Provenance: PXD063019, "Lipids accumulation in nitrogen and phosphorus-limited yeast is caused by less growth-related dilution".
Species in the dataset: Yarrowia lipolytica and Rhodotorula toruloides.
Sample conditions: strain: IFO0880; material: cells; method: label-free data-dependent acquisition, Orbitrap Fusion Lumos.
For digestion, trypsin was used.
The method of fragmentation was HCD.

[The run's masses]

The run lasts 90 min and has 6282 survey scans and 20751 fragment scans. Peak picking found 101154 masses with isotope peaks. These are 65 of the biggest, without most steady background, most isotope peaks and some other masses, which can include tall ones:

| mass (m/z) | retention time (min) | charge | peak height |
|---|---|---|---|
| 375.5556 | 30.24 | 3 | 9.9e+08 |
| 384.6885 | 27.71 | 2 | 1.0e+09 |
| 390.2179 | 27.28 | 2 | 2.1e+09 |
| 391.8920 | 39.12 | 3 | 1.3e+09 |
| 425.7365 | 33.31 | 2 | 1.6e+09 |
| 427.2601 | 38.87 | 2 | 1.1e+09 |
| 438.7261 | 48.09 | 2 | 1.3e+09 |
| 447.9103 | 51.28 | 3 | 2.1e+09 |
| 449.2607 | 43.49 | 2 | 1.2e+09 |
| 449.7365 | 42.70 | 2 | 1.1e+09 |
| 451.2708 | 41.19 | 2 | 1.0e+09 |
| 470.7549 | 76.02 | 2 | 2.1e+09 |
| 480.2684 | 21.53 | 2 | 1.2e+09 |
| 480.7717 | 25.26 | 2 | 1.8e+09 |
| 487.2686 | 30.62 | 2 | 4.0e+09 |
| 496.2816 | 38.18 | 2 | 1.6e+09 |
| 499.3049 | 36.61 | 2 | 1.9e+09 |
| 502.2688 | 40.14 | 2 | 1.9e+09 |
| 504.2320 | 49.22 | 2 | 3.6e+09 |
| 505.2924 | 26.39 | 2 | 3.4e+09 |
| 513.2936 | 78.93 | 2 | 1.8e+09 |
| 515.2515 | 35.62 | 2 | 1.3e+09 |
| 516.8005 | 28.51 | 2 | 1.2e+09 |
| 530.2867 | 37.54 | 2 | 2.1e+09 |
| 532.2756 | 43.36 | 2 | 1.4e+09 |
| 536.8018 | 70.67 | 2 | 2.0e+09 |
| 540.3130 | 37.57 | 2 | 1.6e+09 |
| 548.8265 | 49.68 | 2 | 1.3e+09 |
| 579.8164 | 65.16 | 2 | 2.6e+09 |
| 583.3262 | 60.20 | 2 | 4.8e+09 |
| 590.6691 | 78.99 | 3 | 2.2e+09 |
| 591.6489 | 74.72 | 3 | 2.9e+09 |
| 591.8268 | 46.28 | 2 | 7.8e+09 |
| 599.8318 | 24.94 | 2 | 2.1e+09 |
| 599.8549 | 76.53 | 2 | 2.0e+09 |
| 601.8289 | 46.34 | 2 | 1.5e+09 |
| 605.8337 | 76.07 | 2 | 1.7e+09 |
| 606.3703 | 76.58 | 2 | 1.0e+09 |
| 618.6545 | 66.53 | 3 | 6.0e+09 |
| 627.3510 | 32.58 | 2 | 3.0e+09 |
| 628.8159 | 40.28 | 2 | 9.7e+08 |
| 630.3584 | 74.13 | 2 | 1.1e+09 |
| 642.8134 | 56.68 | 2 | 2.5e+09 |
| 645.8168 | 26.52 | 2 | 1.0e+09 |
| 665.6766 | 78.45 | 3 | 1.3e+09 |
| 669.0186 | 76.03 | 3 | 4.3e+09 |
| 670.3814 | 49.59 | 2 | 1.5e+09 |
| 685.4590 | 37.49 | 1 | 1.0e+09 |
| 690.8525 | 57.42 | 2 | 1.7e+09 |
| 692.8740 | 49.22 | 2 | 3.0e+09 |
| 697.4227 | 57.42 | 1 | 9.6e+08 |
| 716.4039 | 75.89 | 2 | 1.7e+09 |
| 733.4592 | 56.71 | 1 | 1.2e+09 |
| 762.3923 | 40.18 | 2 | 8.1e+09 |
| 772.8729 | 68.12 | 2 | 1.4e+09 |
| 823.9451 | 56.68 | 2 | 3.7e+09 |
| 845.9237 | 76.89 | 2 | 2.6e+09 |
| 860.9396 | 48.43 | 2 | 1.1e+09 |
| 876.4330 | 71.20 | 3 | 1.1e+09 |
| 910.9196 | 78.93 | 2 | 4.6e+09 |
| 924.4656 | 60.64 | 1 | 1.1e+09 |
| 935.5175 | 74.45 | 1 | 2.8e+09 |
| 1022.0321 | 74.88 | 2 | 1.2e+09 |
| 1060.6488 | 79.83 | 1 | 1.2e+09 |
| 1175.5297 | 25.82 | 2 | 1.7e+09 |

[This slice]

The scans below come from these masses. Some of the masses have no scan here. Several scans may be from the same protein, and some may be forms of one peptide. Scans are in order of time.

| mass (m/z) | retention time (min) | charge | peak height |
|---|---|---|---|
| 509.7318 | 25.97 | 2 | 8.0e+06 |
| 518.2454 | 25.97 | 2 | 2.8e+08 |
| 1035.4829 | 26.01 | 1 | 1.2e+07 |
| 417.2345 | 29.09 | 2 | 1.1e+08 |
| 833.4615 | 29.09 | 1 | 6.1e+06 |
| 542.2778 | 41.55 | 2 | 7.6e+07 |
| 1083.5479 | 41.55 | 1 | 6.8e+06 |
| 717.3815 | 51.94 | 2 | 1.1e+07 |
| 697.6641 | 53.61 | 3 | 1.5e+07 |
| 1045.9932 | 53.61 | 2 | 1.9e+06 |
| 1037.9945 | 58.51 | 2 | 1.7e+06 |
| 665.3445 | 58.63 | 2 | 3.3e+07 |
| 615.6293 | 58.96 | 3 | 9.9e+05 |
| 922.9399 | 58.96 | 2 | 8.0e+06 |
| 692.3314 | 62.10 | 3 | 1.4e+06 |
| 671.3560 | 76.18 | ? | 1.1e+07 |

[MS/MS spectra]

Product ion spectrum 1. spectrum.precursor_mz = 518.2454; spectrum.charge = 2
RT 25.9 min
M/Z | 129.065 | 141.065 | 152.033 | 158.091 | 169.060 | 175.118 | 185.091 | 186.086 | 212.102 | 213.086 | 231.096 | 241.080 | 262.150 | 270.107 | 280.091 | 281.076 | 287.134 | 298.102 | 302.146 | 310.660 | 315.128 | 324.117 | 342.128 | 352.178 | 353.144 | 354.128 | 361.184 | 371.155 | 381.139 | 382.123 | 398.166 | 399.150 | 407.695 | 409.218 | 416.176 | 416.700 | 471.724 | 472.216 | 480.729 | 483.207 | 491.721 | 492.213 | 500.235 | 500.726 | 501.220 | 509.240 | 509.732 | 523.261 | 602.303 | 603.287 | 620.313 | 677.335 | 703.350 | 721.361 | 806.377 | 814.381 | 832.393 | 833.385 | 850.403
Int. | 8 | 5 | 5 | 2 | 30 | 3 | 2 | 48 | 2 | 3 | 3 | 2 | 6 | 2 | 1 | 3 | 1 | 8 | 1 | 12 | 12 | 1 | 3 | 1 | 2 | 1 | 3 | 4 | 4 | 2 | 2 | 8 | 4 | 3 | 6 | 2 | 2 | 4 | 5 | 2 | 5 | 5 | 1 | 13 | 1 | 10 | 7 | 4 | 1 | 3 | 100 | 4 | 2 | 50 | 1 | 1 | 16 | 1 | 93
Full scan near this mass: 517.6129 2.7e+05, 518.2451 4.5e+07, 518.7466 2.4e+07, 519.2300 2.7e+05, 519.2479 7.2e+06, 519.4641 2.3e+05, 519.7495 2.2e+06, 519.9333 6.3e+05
Possible identities:
- GQETPNFSR	99%
Peak identities:
  158.091 a2
  169.060 b2-NH3
  175.118 y1
  186.086 b2
  212.102 internal PN
  213.086 internal ET-H2O
  231.096 internal ET
  262.150 y2
  287.134 a3
  298.102 b3-NH3
  302.146 y5-NH3²⁺
  310.660 y5²⁺
  315.128 b3
  352.178 y6-H2O²⁺
  361.184 y6²⁺
  398.166 b4-H2O
  399.150 b4-NH3
  409.218 y3
  416.176 b4
  416.700 y7-H2O²⁺
  480.729 y8-H2O²⁺
  509.240 parent-H2O²⁺
  509.732 parent-NH3²⁺
  523.261 y4
  602.303 y5-H2O
  603.287 y5-NH3
  620.313 y5
  703.350 y6-H2O
  721.361 y6
  832.393 y7-H2O
  850.403 y7

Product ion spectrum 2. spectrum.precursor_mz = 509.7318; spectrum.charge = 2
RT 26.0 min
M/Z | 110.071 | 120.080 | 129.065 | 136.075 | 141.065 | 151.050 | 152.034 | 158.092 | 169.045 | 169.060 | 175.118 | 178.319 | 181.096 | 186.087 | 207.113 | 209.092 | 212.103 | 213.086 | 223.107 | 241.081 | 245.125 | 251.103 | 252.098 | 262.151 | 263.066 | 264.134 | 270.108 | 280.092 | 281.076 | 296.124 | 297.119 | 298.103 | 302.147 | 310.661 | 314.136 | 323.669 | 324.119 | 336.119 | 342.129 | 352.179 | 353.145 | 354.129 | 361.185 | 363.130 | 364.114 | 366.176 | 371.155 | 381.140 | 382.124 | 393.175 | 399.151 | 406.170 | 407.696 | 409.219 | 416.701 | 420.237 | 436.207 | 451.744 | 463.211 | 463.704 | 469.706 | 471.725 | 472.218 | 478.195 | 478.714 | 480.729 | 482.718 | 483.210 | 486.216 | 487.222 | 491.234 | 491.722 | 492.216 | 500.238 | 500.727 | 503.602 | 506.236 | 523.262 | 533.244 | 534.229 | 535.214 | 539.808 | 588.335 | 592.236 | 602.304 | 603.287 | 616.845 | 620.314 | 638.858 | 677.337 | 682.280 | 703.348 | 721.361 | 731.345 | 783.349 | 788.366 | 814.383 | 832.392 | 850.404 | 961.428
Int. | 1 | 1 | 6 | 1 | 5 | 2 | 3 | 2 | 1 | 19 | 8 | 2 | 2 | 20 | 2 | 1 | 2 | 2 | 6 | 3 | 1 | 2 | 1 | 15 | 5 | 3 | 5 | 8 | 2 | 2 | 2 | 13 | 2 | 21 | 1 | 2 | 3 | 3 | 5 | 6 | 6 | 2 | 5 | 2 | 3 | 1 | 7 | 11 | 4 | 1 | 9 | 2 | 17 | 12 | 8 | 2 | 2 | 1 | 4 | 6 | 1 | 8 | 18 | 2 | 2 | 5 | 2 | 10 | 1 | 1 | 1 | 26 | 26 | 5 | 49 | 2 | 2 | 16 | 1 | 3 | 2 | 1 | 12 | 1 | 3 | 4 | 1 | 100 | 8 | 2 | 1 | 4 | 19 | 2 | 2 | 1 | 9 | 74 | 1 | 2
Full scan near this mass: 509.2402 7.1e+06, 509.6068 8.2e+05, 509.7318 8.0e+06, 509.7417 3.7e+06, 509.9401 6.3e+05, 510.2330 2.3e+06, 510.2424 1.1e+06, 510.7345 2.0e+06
Against scan 1, this peptide measures about 17.03 Da lighter. Shared peaks include that scan's y2, y3, y4, y5, y5²⁺, y6, y6²⁺ and y7. Moved by the same mass: scan 1's b2 to 169.060, b3 to 298.103, b4 to 399.151.
Possible identities:
- GQ[-17.0265]ETPNFSR	75%
Peak identities:
  120.080 F immonium
  141.065 a2
  151.050 b2-H2O
  152.034 b2-NH3
  158.092 y1-NH3
  169.060 b2
  175.118 y1
  212.103 internal PN
  213.086 internal Q[-17.0265]E-CO
  241.081 internal Q[-17.0265]E
  245.125 y2-NH3
  262.151 y2
  270.108 a3
  280.092 b3-H2O
  281.076 b3-NH3
  298.103 b3
  302.147 y5-NH3²⁺
  310.661 y5²⁺
  324.119 internal Q[-17.0265]ET-H2O
  342.129 internal Q[-17.0265]ET
  352.179 y6-H2O²⁺
  361.185 y6²⁺
  371.155 a4
  381.140 b4-H2O
  382.124 b4-NH3
  399.151 b4
  409.219 y3
  416.701 y7-H2O²⁺
  472.218 y8-H2O²⁺
  478.195 b5-H2O
  500.727 parent-H2O²⁺
  506.236 y4-NH3
  523.262 y4
  592.236 b6-H2O
  602.304 y5-H2O
  603.287 y5-NH3
  620.314 y5
  703.348 y6-H2O
  721.361 y6
  832.392 y7-H2O
  850.404 y7
  961.428 y8

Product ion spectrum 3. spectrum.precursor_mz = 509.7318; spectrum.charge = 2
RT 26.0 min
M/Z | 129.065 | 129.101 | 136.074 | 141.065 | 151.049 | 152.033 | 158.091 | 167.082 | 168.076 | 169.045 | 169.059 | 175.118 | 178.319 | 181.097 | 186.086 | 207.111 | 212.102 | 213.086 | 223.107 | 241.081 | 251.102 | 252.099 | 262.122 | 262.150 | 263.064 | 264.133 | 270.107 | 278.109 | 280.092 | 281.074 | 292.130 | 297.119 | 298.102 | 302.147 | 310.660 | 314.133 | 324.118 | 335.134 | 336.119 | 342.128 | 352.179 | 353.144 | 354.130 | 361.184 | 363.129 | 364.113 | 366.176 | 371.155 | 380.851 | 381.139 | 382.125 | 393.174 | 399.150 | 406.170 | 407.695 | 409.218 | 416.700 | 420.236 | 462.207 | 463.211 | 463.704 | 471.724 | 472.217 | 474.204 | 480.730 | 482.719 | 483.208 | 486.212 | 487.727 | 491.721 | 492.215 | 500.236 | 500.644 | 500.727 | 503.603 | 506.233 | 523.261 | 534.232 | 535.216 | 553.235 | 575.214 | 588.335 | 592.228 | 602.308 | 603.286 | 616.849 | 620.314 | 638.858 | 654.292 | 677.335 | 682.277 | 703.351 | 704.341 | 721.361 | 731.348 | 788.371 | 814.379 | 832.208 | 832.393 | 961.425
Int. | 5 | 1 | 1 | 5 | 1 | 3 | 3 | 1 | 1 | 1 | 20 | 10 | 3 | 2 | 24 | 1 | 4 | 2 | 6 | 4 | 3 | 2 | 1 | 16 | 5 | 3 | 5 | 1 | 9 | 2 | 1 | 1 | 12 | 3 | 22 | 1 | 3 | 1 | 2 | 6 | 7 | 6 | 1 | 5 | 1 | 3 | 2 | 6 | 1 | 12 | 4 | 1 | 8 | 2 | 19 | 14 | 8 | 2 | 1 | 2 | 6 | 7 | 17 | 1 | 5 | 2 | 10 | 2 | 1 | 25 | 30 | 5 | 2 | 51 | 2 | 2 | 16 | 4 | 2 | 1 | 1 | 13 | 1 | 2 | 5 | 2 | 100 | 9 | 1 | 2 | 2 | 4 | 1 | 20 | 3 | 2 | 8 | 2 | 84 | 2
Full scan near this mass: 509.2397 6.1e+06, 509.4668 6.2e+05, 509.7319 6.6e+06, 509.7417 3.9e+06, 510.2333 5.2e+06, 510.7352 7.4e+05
Relative to scan 1, this peptide measures about 17.03 Da lighter. Recurring here: scan 1's y1, y2, y3, y4, y5, y5²⁺, y6 and y6²⁺. Shifted by that mass: that scan's b2 to 169.059, b3 to 298.102, b4 to 399.150.
Possible identities:
- GQ[-17.0265]ETPNFSR	75%
Peak identities:
  141.065 a2
  151.049 b2-H2O
  152.033 b2-NH3
  158.091 y1-NH3
  169.059 b2
  175.118 y1
  212.102 internal PN
  213.086 internal Q[-17.0265]E-CO
  241.081 internal Q[-17.0265]E
  262.150 y2
  270.107 a3
  280.092 b3-H2O
  281.074 b3-NH3
  298.102 b3
  302.147 y5-NH3²⁺
  310.660 y5²⁺
  324.118 internal Q[-17.0265]ET-H2O
  342.128 internal Q[-17.0265]ET
  352.179 y6-H2O²⁺
  361.184 y6²⁺
  371.155 a4
  381.139 b4-H2O
  382.125 b4-NH3
  399.150 b4
  409.218 y3
  416.700 y7-H2O²⁺
  472.217 y8-H2O²⁺
  500.727 parent-H2O²⁺
  506.233 y4-NH3
  523.261 y4
  602.308 y5-H2O
  603.286 y5-NH3
  620.314 y5
  703.351 y6-H2O
  704.341 y6-NH3
  721.361 y6
  832.393 y7-H2O
  961.425 y8

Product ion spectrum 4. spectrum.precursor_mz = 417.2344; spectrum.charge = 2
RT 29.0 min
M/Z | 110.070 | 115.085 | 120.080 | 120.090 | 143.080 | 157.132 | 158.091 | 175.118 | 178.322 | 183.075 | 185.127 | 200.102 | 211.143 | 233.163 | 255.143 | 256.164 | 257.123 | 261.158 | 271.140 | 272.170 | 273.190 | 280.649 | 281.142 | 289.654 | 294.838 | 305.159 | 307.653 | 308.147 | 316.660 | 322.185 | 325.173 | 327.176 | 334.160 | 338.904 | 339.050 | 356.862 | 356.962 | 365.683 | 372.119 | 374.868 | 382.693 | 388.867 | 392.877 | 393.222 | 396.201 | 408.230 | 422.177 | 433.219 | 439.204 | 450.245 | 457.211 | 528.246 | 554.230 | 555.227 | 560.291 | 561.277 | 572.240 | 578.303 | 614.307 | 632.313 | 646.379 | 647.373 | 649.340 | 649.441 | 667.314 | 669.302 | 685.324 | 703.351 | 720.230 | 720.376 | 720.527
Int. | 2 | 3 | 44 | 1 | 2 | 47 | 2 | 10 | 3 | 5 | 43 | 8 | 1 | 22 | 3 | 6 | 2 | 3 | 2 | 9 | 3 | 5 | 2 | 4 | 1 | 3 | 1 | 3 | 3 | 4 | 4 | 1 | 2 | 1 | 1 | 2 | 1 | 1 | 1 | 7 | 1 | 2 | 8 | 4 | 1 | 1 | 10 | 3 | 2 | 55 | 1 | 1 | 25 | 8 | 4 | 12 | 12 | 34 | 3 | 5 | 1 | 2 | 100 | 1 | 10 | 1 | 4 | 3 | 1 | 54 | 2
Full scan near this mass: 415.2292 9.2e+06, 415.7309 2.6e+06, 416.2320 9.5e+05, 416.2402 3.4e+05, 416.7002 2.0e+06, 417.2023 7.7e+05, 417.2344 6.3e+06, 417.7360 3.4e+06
Possible identities:
- LAAQGAFR	99%
Peak identities:
  115.085 internal AA-CO
  120.080 F immonium
  143.080 internal AA
  157.132 a2
  158.091 y1-NH3
  175.118 y1
  185.127 b2
  200.102 internal AQ
  256.164 b3
  257.123 internal AQG
  271.140 internal AAQ
  281.142 y5-NH3²⁺
  289.654 y5²⁺
  305.159 y2-NH3
  316.660 y6-NH3²⁺
  322.185 y2
  325.173 y6²⁺
  393.222 y3
  408.230 parent-H2O²⁺
  433.219 y4-NH3
  450.245 y4
  561.277 y5-NH3
  578.303 y5
  632.313 y6-NH3
  649.340 y6
  703.351 y7-NH3
  720.376 y7

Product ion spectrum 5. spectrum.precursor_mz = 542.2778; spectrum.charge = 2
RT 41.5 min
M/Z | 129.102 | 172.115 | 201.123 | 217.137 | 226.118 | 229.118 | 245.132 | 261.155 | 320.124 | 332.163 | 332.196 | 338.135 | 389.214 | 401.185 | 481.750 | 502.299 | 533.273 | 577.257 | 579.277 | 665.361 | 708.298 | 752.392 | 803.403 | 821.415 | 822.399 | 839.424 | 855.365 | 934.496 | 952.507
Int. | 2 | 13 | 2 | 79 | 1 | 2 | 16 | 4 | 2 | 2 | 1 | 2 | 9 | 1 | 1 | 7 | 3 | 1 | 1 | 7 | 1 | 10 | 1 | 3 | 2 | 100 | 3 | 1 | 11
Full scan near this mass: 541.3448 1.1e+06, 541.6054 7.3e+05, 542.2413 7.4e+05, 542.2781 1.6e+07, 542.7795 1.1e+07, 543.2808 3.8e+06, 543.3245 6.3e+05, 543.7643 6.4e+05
Possible identities:
- MISSYLGANK	99%
Peak identities:
  129.102 y1-H2O
  201.123 internal IS
  217.137 a2
  245.132 b2
  261.155 y2
  320.124 internal SSY-H2O
  332.163 b3
  332.196 y3
  338.135 internal SSY
  389.214 y4
  401.185 b4-H2O
  502.299 y5
  533.273 parent-H2O²⁺
  665.361 y6
  752.392 y7
  821.415 y8-H2O
  822.399 y8-NH3
  839.424 y8
  934.496 y9-H2O
  952.507 y9

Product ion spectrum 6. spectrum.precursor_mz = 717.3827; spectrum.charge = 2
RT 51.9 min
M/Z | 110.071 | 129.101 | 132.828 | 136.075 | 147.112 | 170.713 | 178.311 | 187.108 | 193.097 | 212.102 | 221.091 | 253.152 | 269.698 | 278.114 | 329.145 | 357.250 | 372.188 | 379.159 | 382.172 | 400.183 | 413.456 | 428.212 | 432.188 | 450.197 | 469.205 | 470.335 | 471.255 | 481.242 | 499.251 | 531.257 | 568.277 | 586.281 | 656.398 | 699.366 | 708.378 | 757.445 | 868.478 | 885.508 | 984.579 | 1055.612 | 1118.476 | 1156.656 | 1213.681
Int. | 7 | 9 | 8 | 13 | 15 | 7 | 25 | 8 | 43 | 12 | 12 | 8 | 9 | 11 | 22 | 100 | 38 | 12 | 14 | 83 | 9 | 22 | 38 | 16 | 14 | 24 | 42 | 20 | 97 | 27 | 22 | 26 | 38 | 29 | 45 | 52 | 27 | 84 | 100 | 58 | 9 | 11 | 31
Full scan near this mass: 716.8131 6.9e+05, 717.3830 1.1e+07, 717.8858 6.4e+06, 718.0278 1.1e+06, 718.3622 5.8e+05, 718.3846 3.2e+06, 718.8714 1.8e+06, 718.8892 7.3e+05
Possible identities:
- GYGTAVQTGEIPIK	99%
Peak identities:
  129.101 y1-H2O
  136.075 Y immonium
  147.112 y1
  193.097 a2
  221.091 b2
  278.114 b3
  357.250 y3
  379.159 b4
  432.188 b5-H2O
  450.197 b5
  470.335 y4
  531.257 b6-H2O
  656.398 y6
  708.378 parent-H2O²⁺
  757.445 y7
  868.478 y8-NH3
  885.508 y8
  984.579 y9
  1055.612 y10
  1156.656 y11
  1213.681 y12

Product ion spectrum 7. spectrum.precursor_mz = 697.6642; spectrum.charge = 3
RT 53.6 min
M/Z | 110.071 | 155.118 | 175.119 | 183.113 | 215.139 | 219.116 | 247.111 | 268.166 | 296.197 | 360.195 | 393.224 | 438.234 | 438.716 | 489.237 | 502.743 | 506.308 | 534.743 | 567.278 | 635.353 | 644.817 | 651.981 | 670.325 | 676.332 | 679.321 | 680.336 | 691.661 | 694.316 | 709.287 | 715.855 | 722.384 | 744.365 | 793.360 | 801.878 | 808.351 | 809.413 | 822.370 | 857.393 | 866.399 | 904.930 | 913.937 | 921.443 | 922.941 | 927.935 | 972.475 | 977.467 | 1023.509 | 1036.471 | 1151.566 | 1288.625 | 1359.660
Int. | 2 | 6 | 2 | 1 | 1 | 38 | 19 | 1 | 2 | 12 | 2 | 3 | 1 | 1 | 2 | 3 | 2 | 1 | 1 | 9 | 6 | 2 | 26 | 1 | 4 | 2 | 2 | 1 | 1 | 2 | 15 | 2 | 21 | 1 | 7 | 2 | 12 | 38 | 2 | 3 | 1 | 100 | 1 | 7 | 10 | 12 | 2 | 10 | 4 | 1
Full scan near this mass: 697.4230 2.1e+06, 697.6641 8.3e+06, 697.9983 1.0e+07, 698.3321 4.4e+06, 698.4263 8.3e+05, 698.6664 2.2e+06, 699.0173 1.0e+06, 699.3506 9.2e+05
Possible identities:
- M[+15.9949]VLEDGAAHQVDSSELAFR	99%
Peak identities:
  110.071 H immonium
  175.119 y1
  183.113 b2-CH4SO
  219.116 a2
  247.111 b2
  296.197 b3-CH4SO
  360.195 b3
  393.224 y3
  489.237 b4
  506.308 y4
  534.743 b10²⁺
  567.278 y10-H2O²⁺
  635.353 y5
  644.817 y11²⁺
  676.332 parent-CH4SO³⁺
  680.336 y12²⁺
  691.661 parent-H2O³⁺
  715.855 y13²⁺
  722.384 y6
  744.365 y14²⁺
  793.360 y15-NH3²⁺
  801.878 y15²⁺
  809.413 y7
  857.393 y16-H2O²⁺
  866.399 y16²⁺
  913.937 y17-H2O²⁺
  922.941 y17²⁺
  972.475 y18²⁺
  1023.509 y9
  1151.566 y10
  1288.625 y11
  1359.660 y12

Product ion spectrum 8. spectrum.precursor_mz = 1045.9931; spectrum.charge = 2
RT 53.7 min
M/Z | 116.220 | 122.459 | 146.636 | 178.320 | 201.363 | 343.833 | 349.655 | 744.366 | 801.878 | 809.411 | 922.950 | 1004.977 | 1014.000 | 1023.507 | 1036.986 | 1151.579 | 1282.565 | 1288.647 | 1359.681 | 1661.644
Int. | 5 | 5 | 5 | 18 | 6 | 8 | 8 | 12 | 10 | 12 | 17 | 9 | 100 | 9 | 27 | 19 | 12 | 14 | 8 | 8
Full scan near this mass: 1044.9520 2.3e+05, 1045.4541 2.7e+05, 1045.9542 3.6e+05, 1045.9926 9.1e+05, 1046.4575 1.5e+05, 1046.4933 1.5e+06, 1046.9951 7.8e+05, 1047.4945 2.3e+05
Same neutral mass as scan 7, at another charge and at about the same time. Recurring here: that scan's y7, y9, y10, y11, y12, y14²⁺, y15²⁺ and y17²⁺.
Possible identities:
- M[+15.9949]VLEDGAAHQVDSSELAFR	90%
Peak identities:
  744.366 y14²⁺
  801.878 y15²⁺
  809.411 y7
  922.950 y17²⁺
  1014.000 parent-CH4SO²⁺
  1023.507 y9
  1036.986 parent-H2O²⁺
  1151.579 y10
  1282.565 b12
  1288.647 y11
  1359.681 y12

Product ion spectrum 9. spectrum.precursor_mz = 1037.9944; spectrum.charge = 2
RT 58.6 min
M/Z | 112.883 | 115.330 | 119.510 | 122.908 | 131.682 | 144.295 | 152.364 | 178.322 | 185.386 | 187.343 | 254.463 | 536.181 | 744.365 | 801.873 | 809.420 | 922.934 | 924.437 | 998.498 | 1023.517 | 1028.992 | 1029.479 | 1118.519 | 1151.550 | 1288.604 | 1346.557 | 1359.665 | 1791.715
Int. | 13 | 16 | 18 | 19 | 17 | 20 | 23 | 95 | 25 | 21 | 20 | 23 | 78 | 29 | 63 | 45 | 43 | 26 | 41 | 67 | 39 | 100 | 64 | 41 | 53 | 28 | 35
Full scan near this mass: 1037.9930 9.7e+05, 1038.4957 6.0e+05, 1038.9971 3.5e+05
Relative to scan 7, this peptide measures about 16.00 Da lighter. Recurring here: that scan's y7, y9, y11, y12, y14²⁺, y15²⁺ and y17²⁺.
Possible identities:
- MVLEDGAAHQVDSSELAFR	99%
Peak identities:
  744.365 y14²⁺
  801.873 y15²⁺
  809.420 y7
  922.934 y17²⁺
  924.437 b9
  1023.517 y9
  1028.992 parent-H2O²⁺
  1029.479 parent-NH3²⁺
  1151.550 b11
  1288.604 y11
  1359.665 y12

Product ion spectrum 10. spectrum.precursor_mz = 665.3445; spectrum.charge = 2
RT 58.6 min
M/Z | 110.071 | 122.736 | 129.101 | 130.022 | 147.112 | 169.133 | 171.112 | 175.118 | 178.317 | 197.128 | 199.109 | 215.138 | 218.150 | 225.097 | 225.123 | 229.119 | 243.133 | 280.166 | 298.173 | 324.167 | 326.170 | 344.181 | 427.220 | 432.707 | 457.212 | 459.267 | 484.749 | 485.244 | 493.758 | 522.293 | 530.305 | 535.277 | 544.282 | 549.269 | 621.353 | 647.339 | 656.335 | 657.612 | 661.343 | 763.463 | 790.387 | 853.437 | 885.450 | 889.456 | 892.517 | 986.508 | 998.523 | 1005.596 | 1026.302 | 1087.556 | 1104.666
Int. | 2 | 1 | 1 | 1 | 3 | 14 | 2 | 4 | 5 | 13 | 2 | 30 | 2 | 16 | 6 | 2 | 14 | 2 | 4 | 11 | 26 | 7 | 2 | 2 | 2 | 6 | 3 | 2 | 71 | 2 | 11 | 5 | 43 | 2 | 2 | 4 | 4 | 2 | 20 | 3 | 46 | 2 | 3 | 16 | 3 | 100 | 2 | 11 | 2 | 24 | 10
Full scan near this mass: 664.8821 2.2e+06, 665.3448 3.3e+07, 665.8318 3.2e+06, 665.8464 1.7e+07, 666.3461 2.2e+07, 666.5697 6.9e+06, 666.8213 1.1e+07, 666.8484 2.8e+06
Possible identities:
- EITPVEMANAVR	99%
Peak identities:
  169.133 internal PV-CO
  171.112 internal AV
  175.118 y1
  197.128 internal PV
  199.109 internal TP
  215.138 a2
  225.123 b2-H2O
  229.119 internal VE
  243.133 b2
  280.166 internal TPV-H2O
  298.173 internal TPV
  326.170 b3-H2O
  344.181 b3
  427.220 internal TPVE
  457.212 internal PVEM
  459.267 y4
  484.749 y9-H2O²⁺
  485.244 y9-NH3²⁺
  493.758 y9²⁺
  522.293 b5-H2O
  530.305 y5
  535.277 y10-H2O²⁺
  544.282 y10²⁺
  656.335 parent-H2O²⁺
  661.343 y6
  790.387 y7
  889.456 y8
  986.508 y9
  1087.556 y10

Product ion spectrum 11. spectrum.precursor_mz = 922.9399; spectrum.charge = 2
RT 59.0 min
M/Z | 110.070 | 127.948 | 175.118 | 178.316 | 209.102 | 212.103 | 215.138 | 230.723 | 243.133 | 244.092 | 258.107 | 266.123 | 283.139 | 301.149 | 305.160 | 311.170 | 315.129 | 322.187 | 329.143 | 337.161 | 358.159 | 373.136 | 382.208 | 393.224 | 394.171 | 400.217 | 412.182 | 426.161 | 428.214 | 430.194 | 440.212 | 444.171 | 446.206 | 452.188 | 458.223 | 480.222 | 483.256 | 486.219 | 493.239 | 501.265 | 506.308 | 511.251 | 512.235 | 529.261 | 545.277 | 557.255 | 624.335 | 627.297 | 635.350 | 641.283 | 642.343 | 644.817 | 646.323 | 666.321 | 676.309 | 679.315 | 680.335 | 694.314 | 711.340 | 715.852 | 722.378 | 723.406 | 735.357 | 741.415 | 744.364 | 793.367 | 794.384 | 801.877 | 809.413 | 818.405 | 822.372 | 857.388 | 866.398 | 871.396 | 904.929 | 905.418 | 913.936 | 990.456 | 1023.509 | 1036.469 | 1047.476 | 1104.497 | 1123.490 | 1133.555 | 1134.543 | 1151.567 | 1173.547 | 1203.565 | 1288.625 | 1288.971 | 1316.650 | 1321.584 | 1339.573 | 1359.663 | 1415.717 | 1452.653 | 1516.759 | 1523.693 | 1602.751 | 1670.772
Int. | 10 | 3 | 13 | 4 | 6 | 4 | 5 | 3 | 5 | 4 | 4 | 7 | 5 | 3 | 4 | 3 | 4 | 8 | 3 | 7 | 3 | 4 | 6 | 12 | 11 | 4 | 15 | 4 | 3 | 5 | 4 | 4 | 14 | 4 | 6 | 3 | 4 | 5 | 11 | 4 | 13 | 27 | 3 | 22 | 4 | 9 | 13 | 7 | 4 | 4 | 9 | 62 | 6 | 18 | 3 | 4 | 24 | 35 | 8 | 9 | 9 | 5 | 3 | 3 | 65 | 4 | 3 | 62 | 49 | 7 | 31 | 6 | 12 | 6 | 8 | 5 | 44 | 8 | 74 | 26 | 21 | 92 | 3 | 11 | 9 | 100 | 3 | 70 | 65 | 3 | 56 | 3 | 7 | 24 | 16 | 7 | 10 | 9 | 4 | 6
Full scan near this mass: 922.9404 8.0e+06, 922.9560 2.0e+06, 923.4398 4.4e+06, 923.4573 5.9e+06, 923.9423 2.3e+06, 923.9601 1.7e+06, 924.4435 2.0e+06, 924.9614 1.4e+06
Relative to scan 9, this peptide measures about 230.11 Da lighter. Shared peaks include that scan's y7, y9, y11, y12, y14²⁺ and y15²⁺. Moved by the same mass: scan 9's b9 to 694.314 (b7 here).
Possible identities:
- LEDGAAHQVDSSELAFR	99%
Peak identities:
  110.070 H immonium
  175.118 y1
  209.102 internal AH
  215.138 a2
  243.133 b2
  244.092 internal DGA
  266.123 internal HQ
  305.160 y2-NH3
  315.129 internal DGAA
  322.187 y2
  337.161 internal AHQ
  358.159 b3
  373.136 internal EDGA
  393.224 y3
  430.194 internal QVDS
  458.223 a5
  480.222 internal HQVD
  486.219 b5
  506.308 y4
  529.261 a6
  557.255 b6
  635.350 y5
  644.817 y11²⁺
  666.321 a7
  676.309 b7-H2O
  680.335 y12²⁺
  694.314 b7
  715.852 y13²⁺
  722.378 y6
  735.357 y14-H2O²⁺
  744.364 y14²⁺
  793.367 y15-NH3²⁺
  801.877 y15²⁺
  809.413 y7
  822.372 b8
  857.388 y16-H2O²⁺
  866.398 y16²⁺
  913.936 parent-H2O²⁺
  1023.509 y9
  1036.469 b10
  1123.490 b11
  1133.555 y10-H2O
  1134.543 y10-NH3
  1151.567 y10
  1288.625 y11
  1339.573 b13
  1359.663 y12
  1452.653 b14
  1523.693 b15
  1602.751 y15
  1670.772 b16

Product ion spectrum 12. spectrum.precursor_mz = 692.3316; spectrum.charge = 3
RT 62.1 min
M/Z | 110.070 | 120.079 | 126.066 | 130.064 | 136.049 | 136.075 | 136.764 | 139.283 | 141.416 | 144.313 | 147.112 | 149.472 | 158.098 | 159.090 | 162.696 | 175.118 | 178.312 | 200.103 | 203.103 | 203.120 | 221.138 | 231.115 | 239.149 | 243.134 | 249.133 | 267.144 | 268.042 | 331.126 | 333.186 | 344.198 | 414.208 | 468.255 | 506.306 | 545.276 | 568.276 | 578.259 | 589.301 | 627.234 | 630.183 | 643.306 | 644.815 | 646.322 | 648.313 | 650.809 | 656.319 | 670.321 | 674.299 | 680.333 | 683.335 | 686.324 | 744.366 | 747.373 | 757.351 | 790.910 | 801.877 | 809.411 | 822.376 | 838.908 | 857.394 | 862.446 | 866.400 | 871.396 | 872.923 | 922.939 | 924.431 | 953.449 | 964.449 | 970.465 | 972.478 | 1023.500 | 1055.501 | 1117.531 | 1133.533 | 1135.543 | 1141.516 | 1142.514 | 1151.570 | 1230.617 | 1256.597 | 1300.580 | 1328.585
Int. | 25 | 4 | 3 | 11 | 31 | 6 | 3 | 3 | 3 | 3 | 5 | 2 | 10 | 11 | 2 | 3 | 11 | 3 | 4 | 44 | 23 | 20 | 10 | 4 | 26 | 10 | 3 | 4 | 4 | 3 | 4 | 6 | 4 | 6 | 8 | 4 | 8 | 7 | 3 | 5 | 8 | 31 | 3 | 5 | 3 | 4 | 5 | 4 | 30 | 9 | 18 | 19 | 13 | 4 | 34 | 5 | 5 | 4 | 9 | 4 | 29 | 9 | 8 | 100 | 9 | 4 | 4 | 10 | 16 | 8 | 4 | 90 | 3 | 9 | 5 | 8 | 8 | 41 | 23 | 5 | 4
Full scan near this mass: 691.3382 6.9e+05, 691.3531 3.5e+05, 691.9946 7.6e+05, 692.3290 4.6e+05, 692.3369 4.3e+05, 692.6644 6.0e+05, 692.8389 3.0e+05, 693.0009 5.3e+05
Same neutral mass as scan 9, at another charge, but 3 min later. Shared peaks include that scan's b9, y7, y9, y14²⁺, y15²⁺ and y17²⁺.
Possible identities:
- MVLEDGAAHQVDSSELAFR	99%
Peak identities:
  110.070 H immonium
  120.079 F immonium
  175.118 y1
  200.103 internal GAA
  203.120 a2
  231.115 b2
  344.198 b3
  506.306 y4
  644.815 y11²⁺
  680.333 y12²⁺
  686.324 parent-H2O³⁺
  744.366 y14²⁺
  801.877 y15²⁺
  809.411 y7
  857.394 y16-H2O²⁺
  866.400 y16²⁺
  922.939 y17²⁺
  924.431 b9
  972.478 y18²⁺
  1023.500 y9
  1133.533 b11-H2O

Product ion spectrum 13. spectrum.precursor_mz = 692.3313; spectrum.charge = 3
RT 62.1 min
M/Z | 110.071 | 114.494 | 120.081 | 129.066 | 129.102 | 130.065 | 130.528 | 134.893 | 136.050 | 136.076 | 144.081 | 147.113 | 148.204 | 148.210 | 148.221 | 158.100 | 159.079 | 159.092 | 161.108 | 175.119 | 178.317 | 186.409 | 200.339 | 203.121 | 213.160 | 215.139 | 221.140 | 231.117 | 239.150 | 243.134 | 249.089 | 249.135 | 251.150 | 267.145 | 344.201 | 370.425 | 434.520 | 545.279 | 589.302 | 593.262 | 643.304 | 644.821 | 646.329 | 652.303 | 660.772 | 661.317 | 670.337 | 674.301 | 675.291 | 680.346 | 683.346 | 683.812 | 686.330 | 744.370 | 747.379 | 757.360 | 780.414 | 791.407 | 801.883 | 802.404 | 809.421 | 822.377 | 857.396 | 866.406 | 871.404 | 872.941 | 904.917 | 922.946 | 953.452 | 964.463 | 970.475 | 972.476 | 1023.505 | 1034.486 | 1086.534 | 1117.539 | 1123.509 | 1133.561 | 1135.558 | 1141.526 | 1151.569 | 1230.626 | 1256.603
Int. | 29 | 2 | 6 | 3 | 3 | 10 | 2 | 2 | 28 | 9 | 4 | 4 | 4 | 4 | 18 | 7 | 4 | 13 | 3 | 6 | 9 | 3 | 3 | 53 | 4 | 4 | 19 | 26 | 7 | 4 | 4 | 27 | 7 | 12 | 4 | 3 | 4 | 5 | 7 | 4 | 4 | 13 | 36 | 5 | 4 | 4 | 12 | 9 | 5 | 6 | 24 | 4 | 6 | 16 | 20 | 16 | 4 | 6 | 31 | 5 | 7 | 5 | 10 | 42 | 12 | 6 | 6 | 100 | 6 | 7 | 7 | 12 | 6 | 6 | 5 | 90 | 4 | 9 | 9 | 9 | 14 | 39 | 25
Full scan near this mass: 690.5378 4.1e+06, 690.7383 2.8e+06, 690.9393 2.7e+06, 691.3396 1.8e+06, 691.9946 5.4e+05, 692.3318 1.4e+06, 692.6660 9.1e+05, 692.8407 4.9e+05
Same precursor as scan 12 and at about the same time. Recurring here: scan 12's y9, y11²⁺, y12²⁺, y14²⁺, y15²⁺, y16²⁺, y17²⁺ and y18²⁺.
Possible identities:
- MVLEDGAAHQVDSSELAFR	99%
Peak identities:
  110.071 H immonium
  120.081 F immonium
  175.119 y1
  203.121 a2
  231.117 b2
  344.201 b3
  644.821 y11²⁺
  680.346 y12²⁺
  686.330 parent-H2O³⁺
  744.370 y14²⁺
  791.407 y7-H2O
  801.883 y15²⁺
  809.421 y7
  857.396 y16-H2O²⁺
  866.406 y16²⁺
  922.946 y17²⁺
  972.476 y18²⁺
  1023.505 y9
  1034.486 b10-H2O
  1133.561 b11-H2O
  1151.569 b11

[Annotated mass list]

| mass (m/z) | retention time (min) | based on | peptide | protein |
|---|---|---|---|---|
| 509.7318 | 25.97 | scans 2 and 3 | GQ[-17.0265]ETPNFSR (uncertain) | Elongation factor G, mitochondrial (A0A0K3C9M7), if the peptide is right |
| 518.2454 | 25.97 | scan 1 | GQETPNFSR | Elongation factor G, mitochondrial (A0A0K3C9M7) |
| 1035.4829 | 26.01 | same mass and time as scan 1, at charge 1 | GQETPNFSR | Elongation factor G, mitochondrial (A0A0K3C9M7) |
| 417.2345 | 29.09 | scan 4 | LAAQGAFR | Elongation factor G, mitochondrial (A0A0K3C9M7) |
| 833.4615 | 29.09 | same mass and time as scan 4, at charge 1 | LAAQGAFR | Elongation factor G, mitochondrial (A0A0K3C9M7) |
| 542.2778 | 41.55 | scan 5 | MISSYLGANK | Succinyl-CoA:3-ketoacid-coenzyme A transferase (A0A061B1Q2) |
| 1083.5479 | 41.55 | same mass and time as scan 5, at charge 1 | MISSYLGANK | Succinyl-CoA:3-ketoacid-coenzyme A transferase (A0A061B1Q2) |
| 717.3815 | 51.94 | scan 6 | GYGTAVQTGEIPIK | Succinyl-CoA:3-ketoacid-coenzyme A transferase (A0A061B1Q2) |
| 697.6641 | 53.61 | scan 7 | M[+15.9949]VLEDGAAHQVDSSELAFR | Elongation factor G, mitochondrial (A0A0K3C9M7) |
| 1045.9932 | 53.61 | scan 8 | M[+15.9949]VLEDGAAHQVDSSELAFR | Elongation factor G, mitochondrial (A0A0K3C9M7) |
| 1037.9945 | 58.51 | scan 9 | MVLEDGAAHQVDSSELAFR | Elongation factor G, mitochondrial (A0A0K3C9M7) |
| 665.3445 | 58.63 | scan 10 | EITPVEMANAVR | Elongation factor G, mitochondrial (A0A0K3C9M7) |
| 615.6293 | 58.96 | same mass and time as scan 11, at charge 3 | LEDGAAHQVDSSELAFR | Elongation factor G, mitochondrial (A0A0K3C9M7) |
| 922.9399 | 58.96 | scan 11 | LEDGAAHQVDSSELAFR | Elongation factor G, mitochondrial (A0A0K3C9M7) |
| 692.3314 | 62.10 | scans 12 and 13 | MVLEDGAAHQVDSSELAFR | Elongation factor G, mitochondrial (A0A0K3C9M7) |
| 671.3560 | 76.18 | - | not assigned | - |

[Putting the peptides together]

- Scans 1, 4, 7, 8, 9, 10, 11, 12 and 13: 5 peptides of Elongation factor G, mitochondrial (FGENESH: predicted gene_2.367, A0A0K3C9M7). These scans cover residues 322-333, 504-512 and 655-681 of its 789 residues. Scans 2 and 3 may belong here too.
- Scans 5 and 6: 2 peptides of Succinyl-CoA:3-ketoacid-coenzyme A transferase (RHTO0S_06e02872g, A0A061B1Q2). These scans cover residues 105-114 and 154-167 of its 519 residues.